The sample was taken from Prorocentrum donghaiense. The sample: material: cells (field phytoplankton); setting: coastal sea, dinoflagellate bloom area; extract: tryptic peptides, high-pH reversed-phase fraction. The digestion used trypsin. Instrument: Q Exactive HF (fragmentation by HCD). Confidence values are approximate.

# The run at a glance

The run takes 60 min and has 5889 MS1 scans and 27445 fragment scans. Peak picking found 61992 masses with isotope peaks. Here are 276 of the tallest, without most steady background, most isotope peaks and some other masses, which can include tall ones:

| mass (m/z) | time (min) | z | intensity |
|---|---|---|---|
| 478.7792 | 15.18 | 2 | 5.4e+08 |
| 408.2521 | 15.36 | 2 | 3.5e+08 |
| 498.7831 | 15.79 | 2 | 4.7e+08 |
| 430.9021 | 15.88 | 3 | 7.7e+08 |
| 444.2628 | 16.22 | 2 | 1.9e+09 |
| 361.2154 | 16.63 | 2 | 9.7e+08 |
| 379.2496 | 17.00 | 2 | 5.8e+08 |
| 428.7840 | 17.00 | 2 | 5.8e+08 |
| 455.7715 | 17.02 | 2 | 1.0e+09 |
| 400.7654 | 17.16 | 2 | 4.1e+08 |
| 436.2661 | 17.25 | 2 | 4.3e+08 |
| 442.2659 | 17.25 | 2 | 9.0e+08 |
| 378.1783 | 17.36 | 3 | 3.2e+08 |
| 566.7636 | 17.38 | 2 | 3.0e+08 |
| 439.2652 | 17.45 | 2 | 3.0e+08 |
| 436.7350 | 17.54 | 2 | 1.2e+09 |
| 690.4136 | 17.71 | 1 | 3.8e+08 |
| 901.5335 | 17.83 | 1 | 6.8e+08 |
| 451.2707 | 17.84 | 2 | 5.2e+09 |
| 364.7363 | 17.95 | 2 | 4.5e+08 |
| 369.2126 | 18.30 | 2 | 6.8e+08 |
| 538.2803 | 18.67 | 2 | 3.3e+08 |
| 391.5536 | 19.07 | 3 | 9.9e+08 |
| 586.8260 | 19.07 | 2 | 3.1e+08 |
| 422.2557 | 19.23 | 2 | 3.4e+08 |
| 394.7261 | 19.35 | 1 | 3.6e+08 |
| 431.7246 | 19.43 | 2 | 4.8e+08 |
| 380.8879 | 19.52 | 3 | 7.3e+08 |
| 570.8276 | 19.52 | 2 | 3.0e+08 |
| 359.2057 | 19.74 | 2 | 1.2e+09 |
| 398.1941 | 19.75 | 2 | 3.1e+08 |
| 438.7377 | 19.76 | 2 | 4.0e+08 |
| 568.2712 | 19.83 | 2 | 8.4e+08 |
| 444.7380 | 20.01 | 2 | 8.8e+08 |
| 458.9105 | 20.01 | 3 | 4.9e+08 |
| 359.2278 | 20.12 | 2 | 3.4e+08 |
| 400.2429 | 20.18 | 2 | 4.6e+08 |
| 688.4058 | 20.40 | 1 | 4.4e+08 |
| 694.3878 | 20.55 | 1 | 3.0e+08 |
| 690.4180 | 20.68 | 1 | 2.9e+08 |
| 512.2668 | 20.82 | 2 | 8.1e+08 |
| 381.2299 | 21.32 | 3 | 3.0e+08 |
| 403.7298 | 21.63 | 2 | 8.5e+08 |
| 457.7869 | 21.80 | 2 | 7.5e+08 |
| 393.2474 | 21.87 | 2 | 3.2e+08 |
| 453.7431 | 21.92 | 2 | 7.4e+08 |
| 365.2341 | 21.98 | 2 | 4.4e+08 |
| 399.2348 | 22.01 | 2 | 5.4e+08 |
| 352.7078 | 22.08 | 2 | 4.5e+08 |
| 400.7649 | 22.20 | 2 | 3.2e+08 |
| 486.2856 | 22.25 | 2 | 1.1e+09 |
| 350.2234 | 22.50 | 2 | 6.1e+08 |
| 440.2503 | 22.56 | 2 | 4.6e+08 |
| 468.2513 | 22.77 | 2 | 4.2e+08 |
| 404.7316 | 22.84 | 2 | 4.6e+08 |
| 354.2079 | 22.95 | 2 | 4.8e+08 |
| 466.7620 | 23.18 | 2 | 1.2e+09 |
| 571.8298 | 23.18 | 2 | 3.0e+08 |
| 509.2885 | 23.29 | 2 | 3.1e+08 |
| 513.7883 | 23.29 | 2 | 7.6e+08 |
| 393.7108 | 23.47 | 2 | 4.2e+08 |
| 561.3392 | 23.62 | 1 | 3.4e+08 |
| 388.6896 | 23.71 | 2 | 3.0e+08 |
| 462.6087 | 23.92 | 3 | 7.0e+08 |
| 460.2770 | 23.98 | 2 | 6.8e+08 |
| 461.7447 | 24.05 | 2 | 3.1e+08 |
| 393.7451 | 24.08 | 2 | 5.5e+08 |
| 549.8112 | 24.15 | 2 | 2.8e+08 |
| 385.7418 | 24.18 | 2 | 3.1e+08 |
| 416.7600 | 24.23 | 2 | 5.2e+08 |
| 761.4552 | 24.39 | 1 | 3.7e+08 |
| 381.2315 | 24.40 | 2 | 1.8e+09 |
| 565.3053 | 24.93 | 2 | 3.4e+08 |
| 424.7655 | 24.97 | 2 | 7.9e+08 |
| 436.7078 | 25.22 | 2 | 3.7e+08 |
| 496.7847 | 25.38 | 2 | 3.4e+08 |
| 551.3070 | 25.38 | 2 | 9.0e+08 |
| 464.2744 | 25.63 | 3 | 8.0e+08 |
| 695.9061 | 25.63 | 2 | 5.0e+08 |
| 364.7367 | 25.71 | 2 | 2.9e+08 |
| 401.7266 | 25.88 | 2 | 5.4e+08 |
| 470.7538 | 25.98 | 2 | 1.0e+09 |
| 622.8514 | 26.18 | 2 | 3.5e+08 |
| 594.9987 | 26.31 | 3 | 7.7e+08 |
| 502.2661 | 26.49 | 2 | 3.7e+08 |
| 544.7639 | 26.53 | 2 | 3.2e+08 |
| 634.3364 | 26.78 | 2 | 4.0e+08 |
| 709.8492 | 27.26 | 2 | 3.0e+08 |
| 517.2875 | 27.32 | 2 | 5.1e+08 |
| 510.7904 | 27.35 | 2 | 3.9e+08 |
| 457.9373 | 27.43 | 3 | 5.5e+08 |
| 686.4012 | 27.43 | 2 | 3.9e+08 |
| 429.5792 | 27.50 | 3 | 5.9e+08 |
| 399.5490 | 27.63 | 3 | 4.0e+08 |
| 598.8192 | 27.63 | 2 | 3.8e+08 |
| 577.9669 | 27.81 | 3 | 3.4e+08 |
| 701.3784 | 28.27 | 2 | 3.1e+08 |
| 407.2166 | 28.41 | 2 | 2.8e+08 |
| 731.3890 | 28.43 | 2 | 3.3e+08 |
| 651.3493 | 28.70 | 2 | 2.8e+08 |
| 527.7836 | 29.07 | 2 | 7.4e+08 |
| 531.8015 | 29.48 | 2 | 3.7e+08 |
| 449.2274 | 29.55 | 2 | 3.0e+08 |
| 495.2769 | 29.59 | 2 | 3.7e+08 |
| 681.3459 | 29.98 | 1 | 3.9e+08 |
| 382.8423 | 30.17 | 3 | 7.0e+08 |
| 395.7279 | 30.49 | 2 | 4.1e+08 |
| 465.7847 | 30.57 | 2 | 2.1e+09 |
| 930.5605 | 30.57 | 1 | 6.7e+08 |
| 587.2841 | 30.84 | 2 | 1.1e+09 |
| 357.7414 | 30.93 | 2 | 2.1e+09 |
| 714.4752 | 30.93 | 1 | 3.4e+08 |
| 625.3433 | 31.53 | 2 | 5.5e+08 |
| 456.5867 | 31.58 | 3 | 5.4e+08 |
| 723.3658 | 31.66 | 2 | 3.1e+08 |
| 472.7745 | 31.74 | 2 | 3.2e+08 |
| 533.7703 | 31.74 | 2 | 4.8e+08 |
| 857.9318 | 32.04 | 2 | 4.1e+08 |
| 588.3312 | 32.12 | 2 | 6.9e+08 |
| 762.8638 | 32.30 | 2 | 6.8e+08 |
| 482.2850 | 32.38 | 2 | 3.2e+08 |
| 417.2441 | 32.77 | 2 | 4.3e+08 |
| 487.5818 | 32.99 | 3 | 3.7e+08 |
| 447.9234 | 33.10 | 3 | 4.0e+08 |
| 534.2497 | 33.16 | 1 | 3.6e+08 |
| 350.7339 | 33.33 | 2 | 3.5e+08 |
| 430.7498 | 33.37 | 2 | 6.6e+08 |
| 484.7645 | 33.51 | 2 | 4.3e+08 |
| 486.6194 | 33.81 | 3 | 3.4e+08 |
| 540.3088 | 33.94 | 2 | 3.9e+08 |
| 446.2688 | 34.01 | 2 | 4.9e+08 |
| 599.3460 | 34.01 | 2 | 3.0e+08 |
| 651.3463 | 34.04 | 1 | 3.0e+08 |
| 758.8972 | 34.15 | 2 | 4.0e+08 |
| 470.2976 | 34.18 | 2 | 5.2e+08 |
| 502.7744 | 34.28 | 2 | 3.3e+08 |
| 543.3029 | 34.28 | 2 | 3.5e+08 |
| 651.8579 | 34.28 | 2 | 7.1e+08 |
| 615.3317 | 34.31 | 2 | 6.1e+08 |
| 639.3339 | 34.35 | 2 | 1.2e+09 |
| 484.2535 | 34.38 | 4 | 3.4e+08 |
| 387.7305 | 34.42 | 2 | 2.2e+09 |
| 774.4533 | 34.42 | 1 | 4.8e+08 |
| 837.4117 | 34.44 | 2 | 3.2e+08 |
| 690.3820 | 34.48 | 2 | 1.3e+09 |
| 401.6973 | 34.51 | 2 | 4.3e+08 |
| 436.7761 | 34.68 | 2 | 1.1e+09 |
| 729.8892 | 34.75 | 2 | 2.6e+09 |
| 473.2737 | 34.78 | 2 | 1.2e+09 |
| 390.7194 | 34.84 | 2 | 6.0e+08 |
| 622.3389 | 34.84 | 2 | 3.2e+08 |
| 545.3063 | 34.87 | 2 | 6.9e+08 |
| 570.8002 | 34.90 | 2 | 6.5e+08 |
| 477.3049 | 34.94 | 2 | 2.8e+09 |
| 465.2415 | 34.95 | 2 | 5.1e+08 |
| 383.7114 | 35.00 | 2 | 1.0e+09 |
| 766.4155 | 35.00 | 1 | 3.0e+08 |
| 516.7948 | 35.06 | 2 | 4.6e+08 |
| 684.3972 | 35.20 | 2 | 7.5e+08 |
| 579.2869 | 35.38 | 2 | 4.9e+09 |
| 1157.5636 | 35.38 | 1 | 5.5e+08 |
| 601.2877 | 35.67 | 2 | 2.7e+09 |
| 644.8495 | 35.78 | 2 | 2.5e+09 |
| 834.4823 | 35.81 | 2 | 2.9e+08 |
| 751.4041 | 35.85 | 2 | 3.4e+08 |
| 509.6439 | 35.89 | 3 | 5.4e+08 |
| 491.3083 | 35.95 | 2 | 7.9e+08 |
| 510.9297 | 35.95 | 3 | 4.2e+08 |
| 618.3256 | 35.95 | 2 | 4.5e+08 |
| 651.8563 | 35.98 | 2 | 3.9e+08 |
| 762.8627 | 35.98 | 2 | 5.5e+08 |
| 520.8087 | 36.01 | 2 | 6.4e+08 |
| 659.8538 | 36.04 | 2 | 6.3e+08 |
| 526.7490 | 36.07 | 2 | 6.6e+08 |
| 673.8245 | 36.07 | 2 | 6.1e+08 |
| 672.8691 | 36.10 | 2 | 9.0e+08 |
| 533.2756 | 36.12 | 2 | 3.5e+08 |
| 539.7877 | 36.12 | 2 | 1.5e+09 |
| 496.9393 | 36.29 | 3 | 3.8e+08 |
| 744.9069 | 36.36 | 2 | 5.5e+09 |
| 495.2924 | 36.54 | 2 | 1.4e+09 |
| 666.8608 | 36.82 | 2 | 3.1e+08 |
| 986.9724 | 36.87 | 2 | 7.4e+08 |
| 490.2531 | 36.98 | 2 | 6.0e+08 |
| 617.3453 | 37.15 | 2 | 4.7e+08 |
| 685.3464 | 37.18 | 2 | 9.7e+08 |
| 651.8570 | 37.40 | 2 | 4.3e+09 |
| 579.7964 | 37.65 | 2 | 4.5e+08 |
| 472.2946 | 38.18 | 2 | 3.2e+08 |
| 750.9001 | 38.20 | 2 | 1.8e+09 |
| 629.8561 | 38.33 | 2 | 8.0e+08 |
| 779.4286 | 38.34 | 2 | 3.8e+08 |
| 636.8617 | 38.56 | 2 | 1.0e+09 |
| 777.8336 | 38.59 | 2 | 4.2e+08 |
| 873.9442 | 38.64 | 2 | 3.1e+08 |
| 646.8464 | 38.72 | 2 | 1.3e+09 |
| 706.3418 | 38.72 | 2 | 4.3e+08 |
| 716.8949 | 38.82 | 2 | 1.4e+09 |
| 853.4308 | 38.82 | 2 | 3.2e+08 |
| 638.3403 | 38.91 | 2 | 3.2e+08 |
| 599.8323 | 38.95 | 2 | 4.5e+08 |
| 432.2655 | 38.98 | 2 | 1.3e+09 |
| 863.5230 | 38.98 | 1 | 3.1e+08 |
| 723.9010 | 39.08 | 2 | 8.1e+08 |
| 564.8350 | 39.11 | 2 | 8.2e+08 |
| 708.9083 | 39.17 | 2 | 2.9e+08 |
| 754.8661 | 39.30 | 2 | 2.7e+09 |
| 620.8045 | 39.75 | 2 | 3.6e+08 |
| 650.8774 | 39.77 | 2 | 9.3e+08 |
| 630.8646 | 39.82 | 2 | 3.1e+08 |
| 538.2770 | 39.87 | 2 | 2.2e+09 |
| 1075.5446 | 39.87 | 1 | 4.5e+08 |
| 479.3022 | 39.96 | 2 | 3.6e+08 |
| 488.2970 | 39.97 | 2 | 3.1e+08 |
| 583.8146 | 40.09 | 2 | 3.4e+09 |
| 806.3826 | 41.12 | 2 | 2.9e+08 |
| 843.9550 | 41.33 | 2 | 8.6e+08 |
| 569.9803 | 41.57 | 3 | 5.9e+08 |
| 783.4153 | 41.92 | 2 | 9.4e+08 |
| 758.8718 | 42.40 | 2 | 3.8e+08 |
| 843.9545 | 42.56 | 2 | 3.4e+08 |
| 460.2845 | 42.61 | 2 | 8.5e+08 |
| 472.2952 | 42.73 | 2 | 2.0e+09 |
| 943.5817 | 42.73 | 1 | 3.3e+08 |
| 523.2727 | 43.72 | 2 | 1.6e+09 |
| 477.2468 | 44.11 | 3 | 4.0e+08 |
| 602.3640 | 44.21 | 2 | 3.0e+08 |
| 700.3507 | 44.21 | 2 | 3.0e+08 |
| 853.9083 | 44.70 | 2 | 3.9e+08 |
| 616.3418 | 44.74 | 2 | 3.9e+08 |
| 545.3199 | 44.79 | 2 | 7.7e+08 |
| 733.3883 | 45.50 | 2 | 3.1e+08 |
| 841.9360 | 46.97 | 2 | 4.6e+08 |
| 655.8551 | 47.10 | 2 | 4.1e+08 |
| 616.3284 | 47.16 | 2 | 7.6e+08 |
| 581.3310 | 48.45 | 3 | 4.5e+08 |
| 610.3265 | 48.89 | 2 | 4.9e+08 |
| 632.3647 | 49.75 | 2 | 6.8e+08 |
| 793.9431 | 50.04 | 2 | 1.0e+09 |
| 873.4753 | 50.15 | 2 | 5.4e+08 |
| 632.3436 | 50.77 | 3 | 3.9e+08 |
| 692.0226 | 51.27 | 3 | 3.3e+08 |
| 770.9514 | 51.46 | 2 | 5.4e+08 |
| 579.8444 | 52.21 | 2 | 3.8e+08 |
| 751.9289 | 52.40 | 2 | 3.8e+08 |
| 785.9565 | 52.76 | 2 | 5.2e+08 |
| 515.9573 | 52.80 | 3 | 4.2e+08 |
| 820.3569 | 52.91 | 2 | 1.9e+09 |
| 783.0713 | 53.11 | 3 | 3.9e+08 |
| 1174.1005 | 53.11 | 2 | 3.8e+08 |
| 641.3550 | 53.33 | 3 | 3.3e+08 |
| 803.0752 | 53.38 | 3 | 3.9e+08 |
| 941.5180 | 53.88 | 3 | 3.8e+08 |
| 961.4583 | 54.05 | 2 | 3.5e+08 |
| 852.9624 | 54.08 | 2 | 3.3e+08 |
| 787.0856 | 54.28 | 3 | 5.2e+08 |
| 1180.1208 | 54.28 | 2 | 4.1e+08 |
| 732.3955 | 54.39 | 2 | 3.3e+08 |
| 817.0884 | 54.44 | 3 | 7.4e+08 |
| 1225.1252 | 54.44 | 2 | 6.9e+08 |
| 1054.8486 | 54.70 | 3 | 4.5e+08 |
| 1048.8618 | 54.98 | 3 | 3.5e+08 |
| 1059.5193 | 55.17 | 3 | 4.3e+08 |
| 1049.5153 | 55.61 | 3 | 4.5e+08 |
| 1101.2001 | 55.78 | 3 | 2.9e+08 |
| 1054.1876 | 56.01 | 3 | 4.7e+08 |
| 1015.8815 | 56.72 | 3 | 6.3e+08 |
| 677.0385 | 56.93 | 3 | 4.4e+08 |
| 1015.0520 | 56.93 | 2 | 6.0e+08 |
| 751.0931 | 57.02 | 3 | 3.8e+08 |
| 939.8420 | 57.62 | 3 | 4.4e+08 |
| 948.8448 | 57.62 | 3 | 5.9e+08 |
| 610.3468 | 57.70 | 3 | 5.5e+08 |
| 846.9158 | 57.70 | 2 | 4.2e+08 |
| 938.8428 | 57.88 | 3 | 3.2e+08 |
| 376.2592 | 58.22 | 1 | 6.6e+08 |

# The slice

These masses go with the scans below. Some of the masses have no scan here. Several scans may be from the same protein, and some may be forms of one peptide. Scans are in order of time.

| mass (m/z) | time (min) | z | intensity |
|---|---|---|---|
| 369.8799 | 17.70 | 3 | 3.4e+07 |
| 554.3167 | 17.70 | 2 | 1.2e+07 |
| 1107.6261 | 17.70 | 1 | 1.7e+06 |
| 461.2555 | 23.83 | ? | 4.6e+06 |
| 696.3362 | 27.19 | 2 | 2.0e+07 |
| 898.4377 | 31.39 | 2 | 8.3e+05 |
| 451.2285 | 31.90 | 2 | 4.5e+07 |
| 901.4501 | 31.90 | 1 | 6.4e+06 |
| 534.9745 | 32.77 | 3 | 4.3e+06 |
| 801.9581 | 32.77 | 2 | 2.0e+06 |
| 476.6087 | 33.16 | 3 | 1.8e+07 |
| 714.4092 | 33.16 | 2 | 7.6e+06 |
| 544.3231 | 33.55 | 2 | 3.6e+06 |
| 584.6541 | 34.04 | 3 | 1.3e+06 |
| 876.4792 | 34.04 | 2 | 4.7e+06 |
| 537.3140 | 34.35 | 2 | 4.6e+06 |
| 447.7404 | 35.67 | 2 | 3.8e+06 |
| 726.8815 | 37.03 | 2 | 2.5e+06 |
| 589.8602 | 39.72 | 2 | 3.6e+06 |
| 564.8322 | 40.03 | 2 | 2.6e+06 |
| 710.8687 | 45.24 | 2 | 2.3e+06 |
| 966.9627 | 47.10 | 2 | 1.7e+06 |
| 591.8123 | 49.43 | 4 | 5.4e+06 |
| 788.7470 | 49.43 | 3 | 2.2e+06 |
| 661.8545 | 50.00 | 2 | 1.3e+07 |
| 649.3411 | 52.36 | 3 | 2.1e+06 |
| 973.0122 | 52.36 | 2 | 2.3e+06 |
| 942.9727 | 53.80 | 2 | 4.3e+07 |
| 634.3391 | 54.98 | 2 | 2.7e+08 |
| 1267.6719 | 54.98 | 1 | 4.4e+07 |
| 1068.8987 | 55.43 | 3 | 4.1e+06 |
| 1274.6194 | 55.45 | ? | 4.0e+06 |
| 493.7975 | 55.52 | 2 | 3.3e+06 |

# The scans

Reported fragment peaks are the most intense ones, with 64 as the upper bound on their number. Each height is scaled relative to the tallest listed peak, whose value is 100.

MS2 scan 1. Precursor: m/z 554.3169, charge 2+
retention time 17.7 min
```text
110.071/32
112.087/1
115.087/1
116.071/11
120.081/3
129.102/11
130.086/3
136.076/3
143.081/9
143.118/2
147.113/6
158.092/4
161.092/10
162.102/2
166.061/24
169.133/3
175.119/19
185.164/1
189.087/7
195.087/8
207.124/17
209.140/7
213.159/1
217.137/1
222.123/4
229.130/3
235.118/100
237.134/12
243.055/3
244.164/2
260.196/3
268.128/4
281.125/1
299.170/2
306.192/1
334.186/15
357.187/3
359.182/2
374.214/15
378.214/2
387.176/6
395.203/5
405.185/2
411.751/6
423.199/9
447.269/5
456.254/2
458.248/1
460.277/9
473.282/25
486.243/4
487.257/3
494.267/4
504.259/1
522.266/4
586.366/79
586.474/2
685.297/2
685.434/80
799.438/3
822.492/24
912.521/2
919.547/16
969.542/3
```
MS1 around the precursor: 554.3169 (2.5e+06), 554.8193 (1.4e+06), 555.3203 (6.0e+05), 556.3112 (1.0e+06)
Sequence: STPHVIVGAAR
How sure: 0.99
Lower-ranked matches: nothing close
Peaks accounted for:
mz,ion
175.12,y1
374.21,y4
473.28,y5
586.37,y6
685.43,y7
822.49,y8
411.75,y8²⁺
919.55,y9
460.28,y9²⁺
189.09,b2
423.20,b4
522.27,b5
158.09,y1-NH3
229.13,y2-NH3
357.19,y4-NH3
456.25,y5-NH3
268.13,b3-H2O
405.19,b4-H2O
504.26,b5-H2O
161.09,a2
395.20,a4
115.09,int. AA-CO
143.08,int. AA
185.16,int. VI-CO
207.12,int. PH-CO
209.14,int. HV-CO
213.16,int. VI
235.12,int. PH
237.13,int. HV
299.17,int. VGAA
334.19,int. PHV
447.27,int. PHVI
110.07,imm(H)
112.09,imm(R-NH3)

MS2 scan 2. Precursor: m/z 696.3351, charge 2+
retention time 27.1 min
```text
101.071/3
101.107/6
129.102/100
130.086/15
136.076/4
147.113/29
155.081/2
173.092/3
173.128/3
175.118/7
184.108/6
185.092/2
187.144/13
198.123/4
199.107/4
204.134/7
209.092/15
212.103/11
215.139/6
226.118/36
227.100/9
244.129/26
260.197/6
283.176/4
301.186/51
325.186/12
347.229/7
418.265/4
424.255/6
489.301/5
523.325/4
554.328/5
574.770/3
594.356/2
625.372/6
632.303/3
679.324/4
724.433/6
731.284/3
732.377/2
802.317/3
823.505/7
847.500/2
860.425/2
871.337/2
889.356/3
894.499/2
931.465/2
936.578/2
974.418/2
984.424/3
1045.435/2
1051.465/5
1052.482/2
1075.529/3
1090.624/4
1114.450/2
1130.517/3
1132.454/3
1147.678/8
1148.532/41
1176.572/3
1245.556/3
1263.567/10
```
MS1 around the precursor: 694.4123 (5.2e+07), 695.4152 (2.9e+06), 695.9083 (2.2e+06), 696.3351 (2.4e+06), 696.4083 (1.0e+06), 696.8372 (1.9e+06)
Sequence: no peptide assigned
A peptide near this m/z would explain some peaks: DKPNIVVAGPVPGK [z=2] - y1 147.11, y2 204.13, b2 244.13, y3 301.19, y6 554.33, y8 724.43, y9 823.51, b9 894.50, b11 1090.62, y12 1147.68

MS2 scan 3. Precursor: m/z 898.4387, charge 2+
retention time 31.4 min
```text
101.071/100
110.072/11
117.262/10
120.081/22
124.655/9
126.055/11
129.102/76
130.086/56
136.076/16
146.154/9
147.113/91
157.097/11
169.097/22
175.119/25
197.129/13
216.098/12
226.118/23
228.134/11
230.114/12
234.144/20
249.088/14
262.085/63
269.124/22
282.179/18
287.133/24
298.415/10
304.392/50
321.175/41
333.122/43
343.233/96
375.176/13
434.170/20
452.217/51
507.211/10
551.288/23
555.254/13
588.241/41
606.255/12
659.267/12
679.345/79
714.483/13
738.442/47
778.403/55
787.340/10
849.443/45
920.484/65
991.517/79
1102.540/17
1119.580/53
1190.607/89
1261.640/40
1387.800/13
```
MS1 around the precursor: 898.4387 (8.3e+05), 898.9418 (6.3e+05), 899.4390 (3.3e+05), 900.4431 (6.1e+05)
Sequence: ASQM(ox)TAAQAAAVGAVMSSK
How sure: 0.99
Lower-ranked matches: nothing close
Peaks accounted for:
mz,ion
147.11,y1
234.14,y2
321.18,y3
452.22,y4
551.29,y5
679.35,y7
778.40,y8
849.44,y9
920.48,y10
991.52,y11
1119.58,y12
1190.61,y13
1261.64,y14
287.13,b3
434.17,b4
606.26,b6
129.10,y1-H2O
130.09,y1-NH3
1102.54,y12-NH3
269.12,b3-H2O
588.24,b6-H2O
787.34,b8-H2O
157.10,int. VG
216.10,int. SQ
228.13,int. AVG
249.09,int. M(ox)T
101.07,imm(Q)

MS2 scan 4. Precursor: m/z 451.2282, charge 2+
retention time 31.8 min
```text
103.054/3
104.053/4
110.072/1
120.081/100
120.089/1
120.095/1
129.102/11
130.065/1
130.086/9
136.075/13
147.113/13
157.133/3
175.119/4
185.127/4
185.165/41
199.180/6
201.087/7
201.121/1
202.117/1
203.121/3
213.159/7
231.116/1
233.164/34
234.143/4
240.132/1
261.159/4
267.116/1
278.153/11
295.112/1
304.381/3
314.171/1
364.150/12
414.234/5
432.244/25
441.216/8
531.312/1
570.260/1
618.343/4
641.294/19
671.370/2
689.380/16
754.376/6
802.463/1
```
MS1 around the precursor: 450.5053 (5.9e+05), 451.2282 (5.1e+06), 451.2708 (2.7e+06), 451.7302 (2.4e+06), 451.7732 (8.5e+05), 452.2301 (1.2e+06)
Sequence: FLAEYMK
How sure: 0.99
Lower-ranked matches: nothing close
Peaks accounted for:
mz,ion
147.11,y1
278.15,y2
441.22,y3
570.26,y4
641.29,y5
754.38,y6
261.16,b2
129.10,y1-H2O
130.09,y1-NH3
233.16,a2
157.13,int. LA-CO
185.13,int. LA
201.09,int. AE
267.12,int. YM-CO
295.11,int. YM
314.17,int. LAE
364.15,int. AEY
104.05,imm(M)
120.08,imm(F)
136.08,imm(Y)

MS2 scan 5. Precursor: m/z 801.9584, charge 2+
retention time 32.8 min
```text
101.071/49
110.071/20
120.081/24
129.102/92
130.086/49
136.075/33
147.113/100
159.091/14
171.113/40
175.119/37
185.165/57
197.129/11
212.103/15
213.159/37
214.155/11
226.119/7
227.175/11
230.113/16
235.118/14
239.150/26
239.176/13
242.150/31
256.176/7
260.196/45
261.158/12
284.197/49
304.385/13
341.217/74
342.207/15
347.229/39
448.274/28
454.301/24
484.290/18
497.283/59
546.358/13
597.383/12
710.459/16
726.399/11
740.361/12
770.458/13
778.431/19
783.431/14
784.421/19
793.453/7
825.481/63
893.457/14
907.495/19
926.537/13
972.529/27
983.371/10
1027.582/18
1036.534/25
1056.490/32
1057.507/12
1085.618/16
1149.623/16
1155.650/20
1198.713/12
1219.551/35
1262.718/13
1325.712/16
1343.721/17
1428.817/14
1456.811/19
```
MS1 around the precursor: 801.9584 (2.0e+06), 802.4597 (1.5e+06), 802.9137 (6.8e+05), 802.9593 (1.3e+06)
Sequence: VRVEILDTTQTSLK
How sure: 0.99
Lower-ranked matches: nothing close
Peaks accounted for:
mz,ion
147.11,y1
260.20,y2
347.23,y3
448.27,y4
778.43,y7
893.46,y8
256.18,b2
484.29,b4
597.38,b5
710.46,b6
825.48,b7
926.54,b8
1027.58,b9
1155.65,b10
1343.72,b12
1456.81,b13
129.10,y1-H2O
130.09,y1-NH3
239.15,b2-NH3
1325.71,b12-H2O
1428.82,a13
793.45,parent-NH3²⁺
101.07,imm(Q)

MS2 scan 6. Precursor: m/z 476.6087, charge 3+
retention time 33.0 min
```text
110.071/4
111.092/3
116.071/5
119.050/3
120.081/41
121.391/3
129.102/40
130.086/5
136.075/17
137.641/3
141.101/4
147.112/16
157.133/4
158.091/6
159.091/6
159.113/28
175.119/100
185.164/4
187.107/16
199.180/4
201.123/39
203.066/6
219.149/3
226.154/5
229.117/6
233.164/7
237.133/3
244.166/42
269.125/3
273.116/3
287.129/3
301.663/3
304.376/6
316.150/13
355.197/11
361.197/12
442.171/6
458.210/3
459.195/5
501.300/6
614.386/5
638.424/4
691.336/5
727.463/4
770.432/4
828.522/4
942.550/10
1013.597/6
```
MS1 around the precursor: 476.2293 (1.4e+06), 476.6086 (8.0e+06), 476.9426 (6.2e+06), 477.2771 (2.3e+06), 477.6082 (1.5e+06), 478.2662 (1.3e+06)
Sequence: VSDIANTLLKEPK
How sure: 0.99
Lower-ranked matches: nothing close
Peaks accounted for:
mz,ion
147.11,y1
244.17,y2
501.30,y4
614.39,y5
727.46,y6
828.52,y7
942.55,y8
1013.60,y9
187.11,b2
129.10,y1-H2O
130.09,y1-NH3
226.15,y2-H2O
355.20,y3-H2O
159.11,a2
316.15,int. SDI

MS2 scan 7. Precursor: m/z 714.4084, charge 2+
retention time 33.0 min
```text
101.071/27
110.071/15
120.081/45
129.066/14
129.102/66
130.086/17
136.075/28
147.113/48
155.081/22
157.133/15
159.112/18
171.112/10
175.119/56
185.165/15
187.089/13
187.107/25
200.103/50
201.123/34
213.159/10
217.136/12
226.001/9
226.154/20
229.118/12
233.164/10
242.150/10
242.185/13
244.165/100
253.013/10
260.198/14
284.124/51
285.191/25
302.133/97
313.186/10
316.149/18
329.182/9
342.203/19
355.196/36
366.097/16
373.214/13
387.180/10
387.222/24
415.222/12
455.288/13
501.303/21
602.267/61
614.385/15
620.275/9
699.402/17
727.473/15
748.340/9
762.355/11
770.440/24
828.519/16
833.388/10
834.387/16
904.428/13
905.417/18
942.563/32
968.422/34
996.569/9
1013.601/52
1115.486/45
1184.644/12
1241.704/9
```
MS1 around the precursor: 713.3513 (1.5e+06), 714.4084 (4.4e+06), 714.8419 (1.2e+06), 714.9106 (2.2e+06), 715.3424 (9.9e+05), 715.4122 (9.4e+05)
Same neutral mass as scan 6, in a different charge state and at about the same time. The peaks in common include that scan's y1, y2, y4, y5, y6, y7, y8 and y9.
Sequence: VSDIANTLLKEPK
How sure: 0.99
Lower-ranked matches: nothing close
Peaks accounted for:
mz,ion
147.11,y1
244.17,y2
373.21,y3
501.30,y4
614.39,y5
727.47,y6
828.52,y7
942.56,y8
1013.60,y9
1241.70,y11
187.11,b2
302.13,b3
415.22,b4
1184.64,b11
129.10,y1-H2O
130.09,y1-NH3
226.15,y2-H2O
355.20,y3-H2O
996.57,y9-NH3
284.12,b3-H2O
159.11,a2
387.22,a4
316.15,int. SDI
329.18,int. NTL

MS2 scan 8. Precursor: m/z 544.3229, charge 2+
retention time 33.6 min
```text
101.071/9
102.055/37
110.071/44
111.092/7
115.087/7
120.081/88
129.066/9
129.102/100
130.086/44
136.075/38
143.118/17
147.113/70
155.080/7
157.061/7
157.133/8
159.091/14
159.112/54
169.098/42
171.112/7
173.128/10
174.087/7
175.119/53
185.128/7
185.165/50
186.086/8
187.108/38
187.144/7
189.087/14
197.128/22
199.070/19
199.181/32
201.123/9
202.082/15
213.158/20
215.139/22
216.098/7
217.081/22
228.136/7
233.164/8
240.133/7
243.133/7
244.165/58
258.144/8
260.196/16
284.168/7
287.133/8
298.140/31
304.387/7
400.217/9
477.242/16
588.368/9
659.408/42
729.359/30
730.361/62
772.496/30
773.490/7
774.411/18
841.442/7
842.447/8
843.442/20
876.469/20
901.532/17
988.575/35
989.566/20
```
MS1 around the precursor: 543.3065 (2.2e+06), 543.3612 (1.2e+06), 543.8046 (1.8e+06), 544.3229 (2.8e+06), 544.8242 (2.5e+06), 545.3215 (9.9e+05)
Sequence: none found

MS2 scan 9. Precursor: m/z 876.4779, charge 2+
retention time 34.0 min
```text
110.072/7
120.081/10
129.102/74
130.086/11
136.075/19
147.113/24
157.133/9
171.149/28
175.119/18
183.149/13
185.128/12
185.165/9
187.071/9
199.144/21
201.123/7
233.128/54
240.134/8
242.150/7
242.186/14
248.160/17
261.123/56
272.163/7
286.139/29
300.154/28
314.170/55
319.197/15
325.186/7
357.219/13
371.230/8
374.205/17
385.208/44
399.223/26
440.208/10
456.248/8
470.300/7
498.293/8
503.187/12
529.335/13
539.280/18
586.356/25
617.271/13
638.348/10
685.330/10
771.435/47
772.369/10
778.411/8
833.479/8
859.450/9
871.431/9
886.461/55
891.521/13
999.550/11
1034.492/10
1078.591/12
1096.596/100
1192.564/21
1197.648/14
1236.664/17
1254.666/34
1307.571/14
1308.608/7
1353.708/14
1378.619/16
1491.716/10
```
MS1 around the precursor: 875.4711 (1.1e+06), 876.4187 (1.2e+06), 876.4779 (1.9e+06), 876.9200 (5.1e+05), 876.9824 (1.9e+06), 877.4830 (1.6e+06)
Sequence: VVDALGTPIDGQGPIATK
How sure: 0.99
Lower-ranked matches: nothing close
Peaks accounted for:
mz,ion
147.11,y1
248.16,y2
319.20,y3
529.34,y5
586.36,y6
771.44,y8
886.46,y9
999.55,y10
1096.60,y11
1197.65,y12
1254.67,y13
199.14,b2
314.17,b3
385.21,b4
498.29,b5
129.10,y1-H2O
130.09,y1-NH3
1078.59,y11-H2O
1236.66,y13-H2O
638.35,b7-H2O
171.15,a2
470.30,a5
157.13,int. AL-CO
185.13,int. AL
187.07,int. DA
242.15,int. ALG
286.14,int. VDA
300.15,int. DAL
399.22,int. VDAL

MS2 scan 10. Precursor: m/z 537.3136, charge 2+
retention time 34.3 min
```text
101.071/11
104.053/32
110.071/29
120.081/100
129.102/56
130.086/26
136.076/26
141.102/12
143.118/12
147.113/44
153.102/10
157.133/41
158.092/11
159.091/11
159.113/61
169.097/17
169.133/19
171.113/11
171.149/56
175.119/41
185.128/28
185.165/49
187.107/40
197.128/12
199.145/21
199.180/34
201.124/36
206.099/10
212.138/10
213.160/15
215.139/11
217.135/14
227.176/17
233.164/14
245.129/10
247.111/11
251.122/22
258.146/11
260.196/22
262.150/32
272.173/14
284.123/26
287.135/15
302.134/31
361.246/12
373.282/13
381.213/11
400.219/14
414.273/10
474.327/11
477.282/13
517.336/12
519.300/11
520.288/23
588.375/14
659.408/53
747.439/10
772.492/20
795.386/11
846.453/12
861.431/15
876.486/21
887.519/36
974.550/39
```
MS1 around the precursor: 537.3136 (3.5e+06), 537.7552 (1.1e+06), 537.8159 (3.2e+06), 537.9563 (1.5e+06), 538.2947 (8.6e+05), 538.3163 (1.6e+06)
Relative to scan 7, this peptide measures about 354.19 Da lighter. Recurring here: that scan's b2, b3 and y1. Moved by the same mass: that scan's y5 to 260.20 (y2 here), y6 to 373.28 (y3 here), y7 to 474.33 (y4 here), y8 to 588.38 (y5 here), y9 to 659.41 (y6 here).
Sequence: VSDIANTLLK
How sure: 0.99
Lower-ranked matches: nothing close
Peaks accounted for:
mz,ion
147.11,y1
260.20,y2
373.28,y3
474.33,y4
588.38,y5
659.41,y6
772.49,y7
887.52,y8
974.55,y9
187.11,b2
302.13,b3
129.10,y1-H2O
130.09,y1-NH3
169.10,b2-H2O
284.12,b3-H2O
159.11,a2
287.14,int. ANT
400.22,int. IANT

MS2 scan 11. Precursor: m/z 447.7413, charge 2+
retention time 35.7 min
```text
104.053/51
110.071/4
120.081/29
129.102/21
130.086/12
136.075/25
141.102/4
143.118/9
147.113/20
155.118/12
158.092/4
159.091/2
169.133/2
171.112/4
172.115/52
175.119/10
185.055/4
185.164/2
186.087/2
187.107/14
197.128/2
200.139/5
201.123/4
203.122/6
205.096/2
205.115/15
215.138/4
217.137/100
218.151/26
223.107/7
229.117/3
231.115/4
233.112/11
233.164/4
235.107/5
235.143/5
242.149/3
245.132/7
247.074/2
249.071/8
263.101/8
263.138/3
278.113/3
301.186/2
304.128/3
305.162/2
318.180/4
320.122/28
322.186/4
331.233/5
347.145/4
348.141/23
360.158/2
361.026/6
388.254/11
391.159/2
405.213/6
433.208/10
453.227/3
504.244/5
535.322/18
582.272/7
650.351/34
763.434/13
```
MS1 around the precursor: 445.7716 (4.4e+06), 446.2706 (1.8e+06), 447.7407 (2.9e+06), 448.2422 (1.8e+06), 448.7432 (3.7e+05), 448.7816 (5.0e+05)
Sequence: MIDFGLAK
How sure: 0.99
Lower-ranked matches: nothing close
Peaks accounted for:
mz,ion
147.11,y1
218.15,y2
331.23,y3
388.25,y4
535.32,y5
650.35,y6
763.43,y7
245.13,b2
360.16,b3
129.10,y1-H2O
130.09,y1-NH3
200.14,y2-H2O
201.12,y2-NH3
217.14,a2
143.12,int. GL-CO
171.11,int. GL
205.10,int. FG
229.12,int. ID
235.11,int. DF-CO
242.15,int. GLA
263.10,int. DF
318.18,int. FGL
320.12,int. DFG
433.21,int. IDFG
104.05,imm(M)
120.08,imm(F)

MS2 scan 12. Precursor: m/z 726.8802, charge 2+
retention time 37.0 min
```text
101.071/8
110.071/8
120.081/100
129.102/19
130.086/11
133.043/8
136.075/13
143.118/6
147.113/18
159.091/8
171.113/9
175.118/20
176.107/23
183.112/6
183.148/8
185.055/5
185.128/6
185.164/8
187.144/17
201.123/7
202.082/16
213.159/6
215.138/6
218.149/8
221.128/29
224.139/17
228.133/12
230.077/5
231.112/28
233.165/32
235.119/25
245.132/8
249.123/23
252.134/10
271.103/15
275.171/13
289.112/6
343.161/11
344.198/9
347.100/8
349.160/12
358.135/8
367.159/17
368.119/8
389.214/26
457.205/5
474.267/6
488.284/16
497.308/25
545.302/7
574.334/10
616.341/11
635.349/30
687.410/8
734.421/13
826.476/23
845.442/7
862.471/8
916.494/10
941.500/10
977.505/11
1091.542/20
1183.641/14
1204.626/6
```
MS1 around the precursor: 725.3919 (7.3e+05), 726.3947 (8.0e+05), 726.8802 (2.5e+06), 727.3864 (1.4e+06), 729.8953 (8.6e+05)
Sequence: FTINDQVFVNGAK
How sure: 0.99
Lower-ranked matches: nothing close
Peaks accounted for:
mz,ion
147.11,y1
218.15,y2
275.17,y3
389.21,y4
488.28,y5
635.35,y6
734.42,y7
862.47,y8
977.51,y9
1091.54,y10
1204.63,y11
249.12,b2
129.10,y1-H2O
130.09,y1-NH3
201.12,y2-NH3
845.44,y8-NH3
231.11,b2-H2O
344.20,b3-H2O
221.13,a2
187.14,int. TI-CO
202.08,int. ND-CO
215.14,int. TI
228.13,int. IN
230.08,int. ND
343.16,int. IND
358.14,int. NDQ
457.21,int. NDQV
474.27,int. QVFV
101.07,imm(Q)
120.08,imm(F)

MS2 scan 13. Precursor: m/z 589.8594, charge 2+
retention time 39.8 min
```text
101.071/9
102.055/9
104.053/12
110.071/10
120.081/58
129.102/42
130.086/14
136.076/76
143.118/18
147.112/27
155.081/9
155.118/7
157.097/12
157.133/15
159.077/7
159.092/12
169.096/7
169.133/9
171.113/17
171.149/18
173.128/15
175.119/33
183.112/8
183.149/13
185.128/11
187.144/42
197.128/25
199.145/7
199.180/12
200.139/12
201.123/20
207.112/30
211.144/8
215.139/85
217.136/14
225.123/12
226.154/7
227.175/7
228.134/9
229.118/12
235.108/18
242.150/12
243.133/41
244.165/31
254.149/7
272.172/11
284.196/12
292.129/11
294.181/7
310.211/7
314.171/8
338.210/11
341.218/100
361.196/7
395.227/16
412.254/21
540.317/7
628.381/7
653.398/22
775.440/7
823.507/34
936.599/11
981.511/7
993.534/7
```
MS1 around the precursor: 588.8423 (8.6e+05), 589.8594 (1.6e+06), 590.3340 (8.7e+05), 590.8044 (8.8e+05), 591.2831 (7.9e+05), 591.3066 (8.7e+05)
Sequence: ELIGLLQAPPK
How sure: 0.99
Lower-ranked matches: nothing close
Peaks accounted for:
mz,ion
147.11,y1
244.17,y2
341.22,y3
412.25,y4
540.32,y5
653.40,y6
823.51,y8
243.13,b2
129.10,y1-H2O
130.09,y1-NH3
226.15,y2-H2O
225.12,b2-H2O
338.21,b3-H2O
395.23,b4-H2O
102.06,a1
215.14,a2
284.20,int. LIG
101.07,imm(Q)

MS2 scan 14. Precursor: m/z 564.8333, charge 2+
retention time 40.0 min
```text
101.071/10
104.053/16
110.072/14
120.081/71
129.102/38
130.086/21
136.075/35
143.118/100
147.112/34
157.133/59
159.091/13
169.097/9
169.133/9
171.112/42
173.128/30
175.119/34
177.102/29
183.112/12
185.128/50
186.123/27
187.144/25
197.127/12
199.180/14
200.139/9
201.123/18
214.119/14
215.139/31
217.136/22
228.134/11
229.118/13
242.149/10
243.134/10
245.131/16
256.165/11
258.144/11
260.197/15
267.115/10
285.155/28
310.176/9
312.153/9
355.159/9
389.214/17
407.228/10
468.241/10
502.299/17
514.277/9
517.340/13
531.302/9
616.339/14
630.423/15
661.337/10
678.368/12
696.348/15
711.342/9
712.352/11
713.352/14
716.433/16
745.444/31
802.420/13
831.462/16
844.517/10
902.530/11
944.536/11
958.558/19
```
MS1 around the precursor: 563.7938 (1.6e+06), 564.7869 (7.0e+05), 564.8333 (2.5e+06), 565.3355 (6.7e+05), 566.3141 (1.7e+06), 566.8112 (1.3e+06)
Sequence: IAIDTILNQK
How sure: 0.99
Lower-ranked matches: nothing close
Peaks accounted for:
mz,ion
147.11,y1
389.21,y3
502.30,y4
716.43,y6
831.46,y7
944.54,y8
185.13,b2
514.28,b5
129.10,y1-H2O
130.09,y1-NH3
258.14,y2-NH3
407.23,y7-H2O²⁺
157.13,a2
101.07,imm(Q)

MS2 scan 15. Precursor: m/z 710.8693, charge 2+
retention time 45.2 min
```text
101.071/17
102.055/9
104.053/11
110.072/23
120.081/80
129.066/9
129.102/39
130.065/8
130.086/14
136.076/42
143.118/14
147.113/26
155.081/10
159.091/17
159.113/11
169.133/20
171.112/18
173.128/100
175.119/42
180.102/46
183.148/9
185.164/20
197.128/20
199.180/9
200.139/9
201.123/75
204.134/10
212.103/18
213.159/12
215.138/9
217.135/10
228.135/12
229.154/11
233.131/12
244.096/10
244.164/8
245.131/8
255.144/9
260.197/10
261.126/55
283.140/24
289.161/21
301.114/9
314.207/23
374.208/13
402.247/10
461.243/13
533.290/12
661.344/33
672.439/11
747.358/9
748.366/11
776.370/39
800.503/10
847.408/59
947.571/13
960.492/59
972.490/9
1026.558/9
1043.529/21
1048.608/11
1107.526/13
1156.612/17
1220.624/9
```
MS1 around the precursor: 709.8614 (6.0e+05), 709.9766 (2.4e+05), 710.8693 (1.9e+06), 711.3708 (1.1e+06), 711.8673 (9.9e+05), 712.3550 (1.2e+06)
Sequence: TVLM(ox)LADQMINR
How sure: 0.99
Lower-ranked matches: nothing close
Peaks accounted for:
mz,ion
175.12,y1
289.16,y2
402.25,y3
533.29,y4
661.34,y5
776.37,y6
847.41,y7
960.49,y8
1107.53,y9
201.12,b2
314.21,b3
461.24,b4
1043.53,y9-CH4SO
1156.61,y10-CH4SO
173.13,a2
374.21,int. LM(ox)L
101.07,imm(Q)
104.05,imm(M)

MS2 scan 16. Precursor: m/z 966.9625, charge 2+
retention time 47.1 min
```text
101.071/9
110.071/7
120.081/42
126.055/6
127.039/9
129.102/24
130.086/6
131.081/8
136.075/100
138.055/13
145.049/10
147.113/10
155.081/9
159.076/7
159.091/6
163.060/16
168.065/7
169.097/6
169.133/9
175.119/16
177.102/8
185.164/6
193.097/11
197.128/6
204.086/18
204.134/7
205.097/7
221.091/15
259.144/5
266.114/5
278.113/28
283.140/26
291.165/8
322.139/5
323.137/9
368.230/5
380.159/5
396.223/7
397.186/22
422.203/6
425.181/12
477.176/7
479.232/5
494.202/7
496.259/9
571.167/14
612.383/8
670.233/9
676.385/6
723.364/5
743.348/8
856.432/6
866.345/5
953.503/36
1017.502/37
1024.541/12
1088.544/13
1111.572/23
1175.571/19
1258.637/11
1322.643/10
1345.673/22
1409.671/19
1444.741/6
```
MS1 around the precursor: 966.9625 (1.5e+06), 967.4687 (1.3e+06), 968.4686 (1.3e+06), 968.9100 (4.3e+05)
Sequence: GYGFVSFSAPEDM(ox)VAALR
How sure: 0.99
Lower-ranked matches: nothing close
Peaks accounted for:
mz,ion
175.12,y1
676.39,y6
1017.50,y9
1088.54,y10
1175.57,y11
1322.64,y12
1409.67,y13
221.09,b2
278.11,b3
425.18,b4
612.38,y6-CH4SO
953.50,y9-CH4SO
1024.54,y10-CH4SO
1111.57,y11-CH4SO
1258.64,y12-CH4SO
1345.67,y13-CH4SO
1444.74,y14-CH4SO
193.10,a2
397.19,a4
322.14,int. SFS
120.08,imm(F)
136.08,imm(Y)

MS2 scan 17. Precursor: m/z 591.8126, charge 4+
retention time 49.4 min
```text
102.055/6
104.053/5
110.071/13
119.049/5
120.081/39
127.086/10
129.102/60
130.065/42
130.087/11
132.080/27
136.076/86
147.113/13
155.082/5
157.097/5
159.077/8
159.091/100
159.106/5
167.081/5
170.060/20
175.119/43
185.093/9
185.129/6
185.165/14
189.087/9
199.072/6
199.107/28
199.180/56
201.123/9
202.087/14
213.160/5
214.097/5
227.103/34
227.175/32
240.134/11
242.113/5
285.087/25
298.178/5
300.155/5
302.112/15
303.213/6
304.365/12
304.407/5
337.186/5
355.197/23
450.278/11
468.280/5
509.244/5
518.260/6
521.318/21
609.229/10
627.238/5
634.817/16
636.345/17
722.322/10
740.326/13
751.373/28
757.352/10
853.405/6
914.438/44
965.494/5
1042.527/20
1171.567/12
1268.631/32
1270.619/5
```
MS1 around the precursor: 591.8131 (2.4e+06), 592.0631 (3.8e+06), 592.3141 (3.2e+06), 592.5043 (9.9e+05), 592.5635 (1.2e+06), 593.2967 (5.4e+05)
Sequence: WDTGPSLLLLPEKYDDAFKR
How sure: 0.99
Lower-ranked matches: nothing close
Peaks accounted for:
mz,ion
175.12,y1
303.21,y2
450.28,y3
521.32,y4
636.35,y5
751.37,y6
914.44,y7
1042.53,y8
1171.57,y9
1268.63,y10
634.82,y10²⁺
302.11,b2
757.35,b7
965.49,b9-H2O
127.09,int. GP-CO
155.08,int. GP
157.10,int. PS-CO
159.08,int. TG
167.08,int. PS-H2O
185.09,int. PS
199.11,int. PE-CO
199.18,int. LL-CO
201.12,int. SL
227.10,int. PE
227.18,int. LL
242.11,int. GPS
298.18,int. PSL
337.19,int. PEK-H2O
355.20,int. PEK
468.28,int. LPEK
518.26,int. PEKY
102.06,imm(E)
120.08,imm(F)
136.08,imm(Y)
159.09,imm(W)

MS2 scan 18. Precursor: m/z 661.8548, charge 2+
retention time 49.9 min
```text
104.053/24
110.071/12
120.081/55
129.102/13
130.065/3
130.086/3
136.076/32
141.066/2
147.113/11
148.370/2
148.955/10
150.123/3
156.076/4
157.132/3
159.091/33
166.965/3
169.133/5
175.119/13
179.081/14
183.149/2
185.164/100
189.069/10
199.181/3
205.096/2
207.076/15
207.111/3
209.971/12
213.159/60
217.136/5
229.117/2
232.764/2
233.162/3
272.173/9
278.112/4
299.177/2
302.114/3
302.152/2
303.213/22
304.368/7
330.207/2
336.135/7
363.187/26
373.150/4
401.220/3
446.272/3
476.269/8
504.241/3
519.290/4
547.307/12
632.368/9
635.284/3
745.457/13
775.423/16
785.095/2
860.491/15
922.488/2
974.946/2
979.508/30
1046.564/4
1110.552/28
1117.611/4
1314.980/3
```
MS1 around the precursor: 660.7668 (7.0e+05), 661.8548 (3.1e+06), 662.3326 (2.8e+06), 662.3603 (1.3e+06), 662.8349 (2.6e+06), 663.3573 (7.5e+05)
Sequence: VLMGFIDAISEK
How sure: 0.99
Lower-ranked matches: nothing close
Peaks accounted for:
mz,ion
147.11,y1
363.19,y3
476.27,y4
547.31,y5
775.42,y7
922.49,y8
979.51,y9
1110.55,y10
213.16,b2
401.22,b4
129.10,y1-H2O
130.09,y1-NH3
185.16,a2
189.07,int. MG
205.10,int. GF
229.12,int. ID
302.15,int. LMG
336.14,int. MGF
104.05,imm(M)
120.08,imm(F)

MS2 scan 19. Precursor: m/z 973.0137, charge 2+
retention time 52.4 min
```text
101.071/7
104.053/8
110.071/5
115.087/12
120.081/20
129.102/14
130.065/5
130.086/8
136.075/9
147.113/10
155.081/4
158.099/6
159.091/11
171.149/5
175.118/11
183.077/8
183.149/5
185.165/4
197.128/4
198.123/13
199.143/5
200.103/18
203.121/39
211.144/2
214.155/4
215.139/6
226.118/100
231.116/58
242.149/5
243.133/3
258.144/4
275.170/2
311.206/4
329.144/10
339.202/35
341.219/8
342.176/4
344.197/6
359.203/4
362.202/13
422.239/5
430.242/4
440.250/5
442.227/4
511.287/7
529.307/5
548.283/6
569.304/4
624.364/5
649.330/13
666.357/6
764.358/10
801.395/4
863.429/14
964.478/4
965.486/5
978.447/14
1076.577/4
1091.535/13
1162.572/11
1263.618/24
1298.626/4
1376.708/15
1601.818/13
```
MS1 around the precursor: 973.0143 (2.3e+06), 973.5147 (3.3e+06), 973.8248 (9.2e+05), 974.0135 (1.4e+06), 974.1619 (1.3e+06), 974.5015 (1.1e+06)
Sequence: MVIPQITALDVDTWSQK
How sure: 0.90
Lower-ranked matches: nothing close
Peaks accounted for:
mz,ion
147.11,y1
275.17,y2
362.20,y3
548.28,y4
649.33,y5
764.36,y6
863.43,y7
978.45,y8
1091.54,y9
1162.57,y10
1263.62,y11
1376.71,y12
1601.82,y14
231.12,b2
344.20,b3
569.30,b5
129.10,y1-H2O
130.09,y1-NH3
258.14,y2-NH3
203.12,a2
183.15,int. IP-CO
197.13,int. IT-H2O
198.12,int. PQ-CO
211.14,int. IP
214.16,int. QI-CO
215.14,int. IT
226.12,int. PQ
242.15,int. QI
339.20,int. IPQ
440.25,int. PQIT
511.29,int. PQITA
101.07,imm(Q)
104.05,imm(M)
159.09,imm(W)

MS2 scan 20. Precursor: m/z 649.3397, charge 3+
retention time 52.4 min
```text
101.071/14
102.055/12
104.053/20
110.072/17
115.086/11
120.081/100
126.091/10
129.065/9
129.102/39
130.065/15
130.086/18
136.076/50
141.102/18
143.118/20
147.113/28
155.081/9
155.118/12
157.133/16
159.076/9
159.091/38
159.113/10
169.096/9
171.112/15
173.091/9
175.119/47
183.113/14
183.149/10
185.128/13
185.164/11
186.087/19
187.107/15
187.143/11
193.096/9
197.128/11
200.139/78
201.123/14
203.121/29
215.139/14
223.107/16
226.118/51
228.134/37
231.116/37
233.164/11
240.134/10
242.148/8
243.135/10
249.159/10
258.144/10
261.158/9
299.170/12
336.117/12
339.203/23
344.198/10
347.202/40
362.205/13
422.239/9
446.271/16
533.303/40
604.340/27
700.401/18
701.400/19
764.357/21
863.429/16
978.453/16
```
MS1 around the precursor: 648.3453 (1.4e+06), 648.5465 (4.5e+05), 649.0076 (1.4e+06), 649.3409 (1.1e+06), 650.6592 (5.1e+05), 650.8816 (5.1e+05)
Sequence: MVIPQITALDVDTWSQK as its M+1 isotope
How sure: 0.85
Lower-ranked matches: MVIPQ(deam)ITALDVDTWSQK (confidence 0.05)
The 1 Da shift has two readings: isotope or deamidation.
Peaks accounted for (first sequence):
mz,ion
147.11,y1
362.21,y3
764.36,y6
863.43,y7
978.45,y8
231.12,b2
344.20,b3
129.10,y1-H2O
130.09,y1-NH3
258.14,y2-NH3
173.09,y3-NH3²⁺
203.12,a2
339.20,int. IPQ
101.07,imm(Q)
104.05,imm(M)
159.09,imm(W)

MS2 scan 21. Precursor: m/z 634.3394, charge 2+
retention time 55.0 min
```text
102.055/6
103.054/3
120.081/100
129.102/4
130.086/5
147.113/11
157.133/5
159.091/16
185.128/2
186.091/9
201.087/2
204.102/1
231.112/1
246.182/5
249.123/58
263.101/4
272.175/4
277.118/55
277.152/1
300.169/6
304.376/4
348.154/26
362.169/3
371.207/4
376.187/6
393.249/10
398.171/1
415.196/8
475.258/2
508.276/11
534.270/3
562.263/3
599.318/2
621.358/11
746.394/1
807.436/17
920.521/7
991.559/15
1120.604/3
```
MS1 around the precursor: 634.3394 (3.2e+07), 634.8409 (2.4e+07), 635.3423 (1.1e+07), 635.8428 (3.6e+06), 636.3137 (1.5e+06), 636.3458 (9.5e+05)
Sequence: FEALWLDFVK
How sure: 0.99
Lower-ranked matches: nothing close
Peaks accounted for:
mz,ion
147.11,y1
246.18,y2
393.25,y3
508.28,y4
621.36,y5
807.44,y6
920.52,y7
991.56,y8
1120.60,y9
277.12,b2
348.15,b3
129.10,y1-H2O
130.09,y1-NH3
249.12,a2
157.13,int. AL-CO
185.13,int. AL
201.09,int. EA
263.10,int. DF
272.18,int. LW-CO
300.17,int. LW
362.17,int. DFV
371.21,int. ALW
376.19,int. LDF
415.20,int. WLD
475.26,int. LDFV
562.26,int. WLDF
102.06,imm(E)
120.08,imm(F)
159.09,imm(W)

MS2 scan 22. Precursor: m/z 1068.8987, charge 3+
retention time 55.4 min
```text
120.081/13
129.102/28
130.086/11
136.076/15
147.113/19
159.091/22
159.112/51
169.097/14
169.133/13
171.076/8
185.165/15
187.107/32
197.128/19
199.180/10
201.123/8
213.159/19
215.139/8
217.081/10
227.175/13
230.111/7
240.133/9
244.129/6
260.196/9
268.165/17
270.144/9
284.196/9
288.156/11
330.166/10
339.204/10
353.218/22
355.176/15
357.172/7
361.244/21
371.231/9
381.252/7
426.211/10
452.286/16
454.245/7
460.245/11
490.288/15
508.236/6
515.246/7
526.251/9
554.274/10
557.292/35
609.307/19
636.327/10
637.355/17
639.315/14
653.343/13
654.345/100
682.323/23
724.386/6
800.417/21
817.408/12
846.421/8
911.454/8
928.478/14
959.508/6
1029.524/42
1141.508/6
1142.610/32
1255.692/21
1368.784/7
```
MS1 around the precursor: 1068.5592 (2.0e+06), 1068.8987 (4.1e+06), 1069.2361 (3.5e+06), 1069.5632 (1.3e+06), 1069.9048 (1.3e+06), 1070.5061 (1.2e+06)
Sequence: SVTSGTSEQLSSDKVSELLLITQYFETLK as its M+1 isotope
How sure: 0.90
Lower-ranked matches: nothing close
Peaks accounted for:
mz,ion
147.11,y1
260.20,y2
361.24,y3
490.29,y4
637.36,y5
800.42,y6
928.48,y7
1029.52,y8
1142.61,y9
1255.69,y10
1368.78,y11
187.11,b2
288.16,b3
129.10,y1-H2O
130.09,y1-NH3
911.45,y7-NH3
169.10,b2-H2O
270.14,b3-H2O
357.17,b4-H2O
515.25,b6-H2O
159.11,a2
330.17,int. SEL
120.08,imm(F)
136.08,imm(Y)

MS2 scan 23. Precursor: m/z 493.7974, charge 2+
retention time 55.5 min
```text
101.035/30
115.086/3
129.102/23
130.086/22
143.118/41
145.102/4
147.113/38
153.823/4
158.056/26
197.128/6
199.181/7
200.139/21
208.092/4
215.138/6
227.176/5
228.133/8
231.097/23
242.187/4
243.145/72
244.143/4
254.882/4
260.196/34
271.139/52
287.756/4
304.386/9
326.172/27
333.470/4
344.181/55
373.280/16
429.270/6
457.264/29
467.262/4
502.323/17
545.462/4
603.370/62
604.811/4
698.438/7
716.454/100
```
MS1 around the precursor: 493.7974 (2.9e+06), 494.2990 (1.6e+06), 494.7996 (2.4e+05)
Sequence: (carb)-GGILTELLK
How sure: 0.85
Lower-ranked matches: nothing close
Peaks accounted for:
mz,ion
147.11,y1
260.20,y2
373.28,y3
502.32,y4
603.37,y5
716.45,y6
101.04,b1
158.06,b2
271.14,b3
129.10,y1-H2O
130.09,y1-NH3
242.19,y2-H2O
698.44,y6-H2O
467.26,b5-H2O
243.15,a3
197.13,int. LT-H2O
199.18,int. IL-CO
215.14,int. LT
227.18,int. IL
231.10,int. TE
326.17,int. LTE-H2O
344.18,int. LTE
457.26,int. ILTE

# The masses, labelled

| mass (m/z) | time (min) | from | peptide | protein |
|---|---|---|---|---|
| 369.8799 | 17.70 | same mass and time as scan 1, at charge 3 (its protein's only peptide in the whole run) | STPHVIVGAAR | Rubisco LSMT substrate-binding domain-containing protein (A0ABN9QQH0) (rests on one peptide) |
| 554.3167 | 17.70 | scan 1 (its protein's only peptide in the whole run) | STPHVIVGAAR | Rubisco LSMT substrate-binding domain-containing protein (A0ABN9QQH0) (rests on one peptide) |
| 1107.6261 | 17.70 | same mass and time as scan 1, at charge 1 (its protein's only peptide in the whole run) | STPHVIVGAAR | Rubisco LSMT substrate-binding domain-containing protein (A0ABN9QQH0) (rests on one peptide) |
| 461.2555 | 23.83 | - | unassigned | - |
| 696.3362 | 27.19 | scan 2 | unassigned | - |
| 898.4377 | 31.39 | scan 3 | ASQM(ox)TAAQAAAVGAVMSSK | RRM domain-containing protein (A0ABN9Q2D4) |
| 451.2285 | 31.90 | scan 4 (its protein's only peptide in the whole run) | FLAEYMK | EF-hand domain-containing protein (A0ABN9WS72) (rests on one peptide) |
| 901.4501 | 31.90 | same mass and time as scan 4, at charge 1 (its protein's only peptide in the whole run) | FLAEYMK | EF-hand domain-containing protein (A0ABN9WS72) (rests on one peptide) |
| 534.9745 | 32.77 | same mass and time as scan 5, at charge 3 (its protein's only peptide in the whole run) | VRVEILDTTQTSLK | Uncharacterized protein (A0ABN9U570) (rests on one peptide) |
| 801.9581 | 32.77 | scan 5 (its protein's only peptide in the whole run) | VRVEILDTTQTSLK | Uncharacterized protein (A0ABN9U570) (rests on one peptide) |
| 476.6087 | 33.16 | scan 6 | VSDIANTLLKEPK | (d)CMP kinase (A0ABN9XYW6) |
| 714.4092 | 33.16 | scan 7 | VSDIANTLLKEPK | (d)CMP kinase (A0ABN9XYW6) |
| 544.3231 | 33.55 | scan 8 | unassigned | - |
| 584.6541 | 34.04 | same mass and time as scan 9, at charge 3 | VVDALGTPIDGQGPIATK | ATP synthase subunit alpha (A0ABN9PDD5) |
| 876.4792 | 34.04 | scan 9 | VVDALGTPIDGQGPIATK | ATP synthase subunit alpha (A0ABN9PDD5) |
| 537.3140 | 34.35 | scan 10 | VSDIANTLLK | (d)CMP kinase (A0ABN9XYW6) |
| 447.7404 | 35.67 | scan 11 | MIDFGLAK | Casein kinase I (A0ABN9RI83) |
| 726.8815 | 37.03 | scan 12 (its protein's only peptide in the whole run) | FTINDQVFVNGAK | Uncharacterized protein (A0ABN9SAZ8) (rests on one peptide) |
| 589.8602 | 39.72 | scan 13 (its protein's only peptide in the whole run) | ELIGLLQAPPK | Activator of Hsp90 ATPase N-terminal domain-containing protein (A0ABN9UQP5) (rests on one peptide) |
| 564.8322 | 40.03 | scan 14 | IAIDTILNQK | ATP synthase subunit alpha (A0ABN9PDD5) |
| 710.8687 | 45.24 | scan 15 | TVLM(ox)LADQMINR | Casein kinase I (A0ABN9RI83) |
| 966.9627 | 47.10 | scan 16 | GYGFVSFSAPEDM(ox)VAALR | RRM domain-containing protein (A0ABN9Q2D4) |
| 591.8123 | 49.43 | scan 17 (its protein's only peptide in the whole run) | WDTGPSLLLLPEKYDDAFKR | Amine oxidase domain-containing protein (A0ABN9PBM8) (rests on one peptide) |
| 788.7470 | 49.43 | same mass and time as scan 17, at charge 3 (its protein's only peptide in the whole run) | WDTGPSLLLLPEKYDDAFKR | Amine oxidase domain-containing protein (A0ABN9PBM8) (rests on one peptide) |
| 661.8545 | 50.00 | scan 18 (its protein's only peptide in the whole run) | VLMGFIDAISEK | RNA cytidine acetyltransferase (A0ABN9PP44) (rests on one peptide) |
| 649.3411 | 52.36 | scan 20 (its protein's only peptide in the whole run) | MVIPQITALDVDTWSQK as its M+1 isotope | Uncharacterized protein (A0ABN9PHF6) (rests on one peptide) |
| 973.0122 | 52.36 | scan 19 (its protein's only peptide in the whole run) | MVIPQITALDVDTWSQK | Uncharacterized protein (A0ABN9PHF6) (rests on one peptide) |
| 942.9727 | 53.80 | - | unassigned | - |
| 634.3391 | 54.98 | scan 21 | FEALWLDFVK | ATP synthase subunit alpha (A0ABN9PDD5) |
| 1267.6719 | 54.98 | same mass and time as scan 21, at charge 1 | FEALWLDFVK | ATP synthase subunit alpha (A0ABN9PDD5) |
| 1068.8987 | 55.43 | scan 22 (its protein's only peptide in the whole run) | SVTSGTSEQLSSDKVSELLLITQYFETLK as its M+1 isotope | Band 7 domain-containing protein (A0ABN9SMJ4) (rests on one peptide) |
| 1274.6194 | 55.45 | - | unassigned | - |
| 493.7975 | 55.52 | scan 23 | (carb)-GGILTELLK | ATP synthase subunit alpha (A0ABN9PDD5) |

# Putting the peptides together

- Scans 3 and 16: 2 peptides of RRM domain-containing protein (PCOR1329_LOCUS7124, A0ABN9Q2D4, Prorocentrum cordatum). These scans cover residues 28-46 and 121-138 of its 167 residues.
- Scans 6, 7 and 10: 2 peptides of (d)CMP kinase (PCOR1329_LOCUS81062, A0ABN9XYW6, Prorocentrum cordatum). These scans cover residues 283-295 of its 394 residues.
- Scans 9, 14, 21 and 23: 4 peptides of ATP synthase subunit alpha (PCOR1329_LOCUS89, A0ABN9PDD5, Prorocentrum cordatum). These scans cover residues 158-175, 229-238, 473-481 and 518-527 of its 569 residues.
- Scans 11 and 15: 2 peptides of Casein kinase I (PCOR1329_LOCUS20076, A0ABN9RI83, Prorocentrum cordatum). These scans cover residues 104-115 and 147-154 of its 344 residues.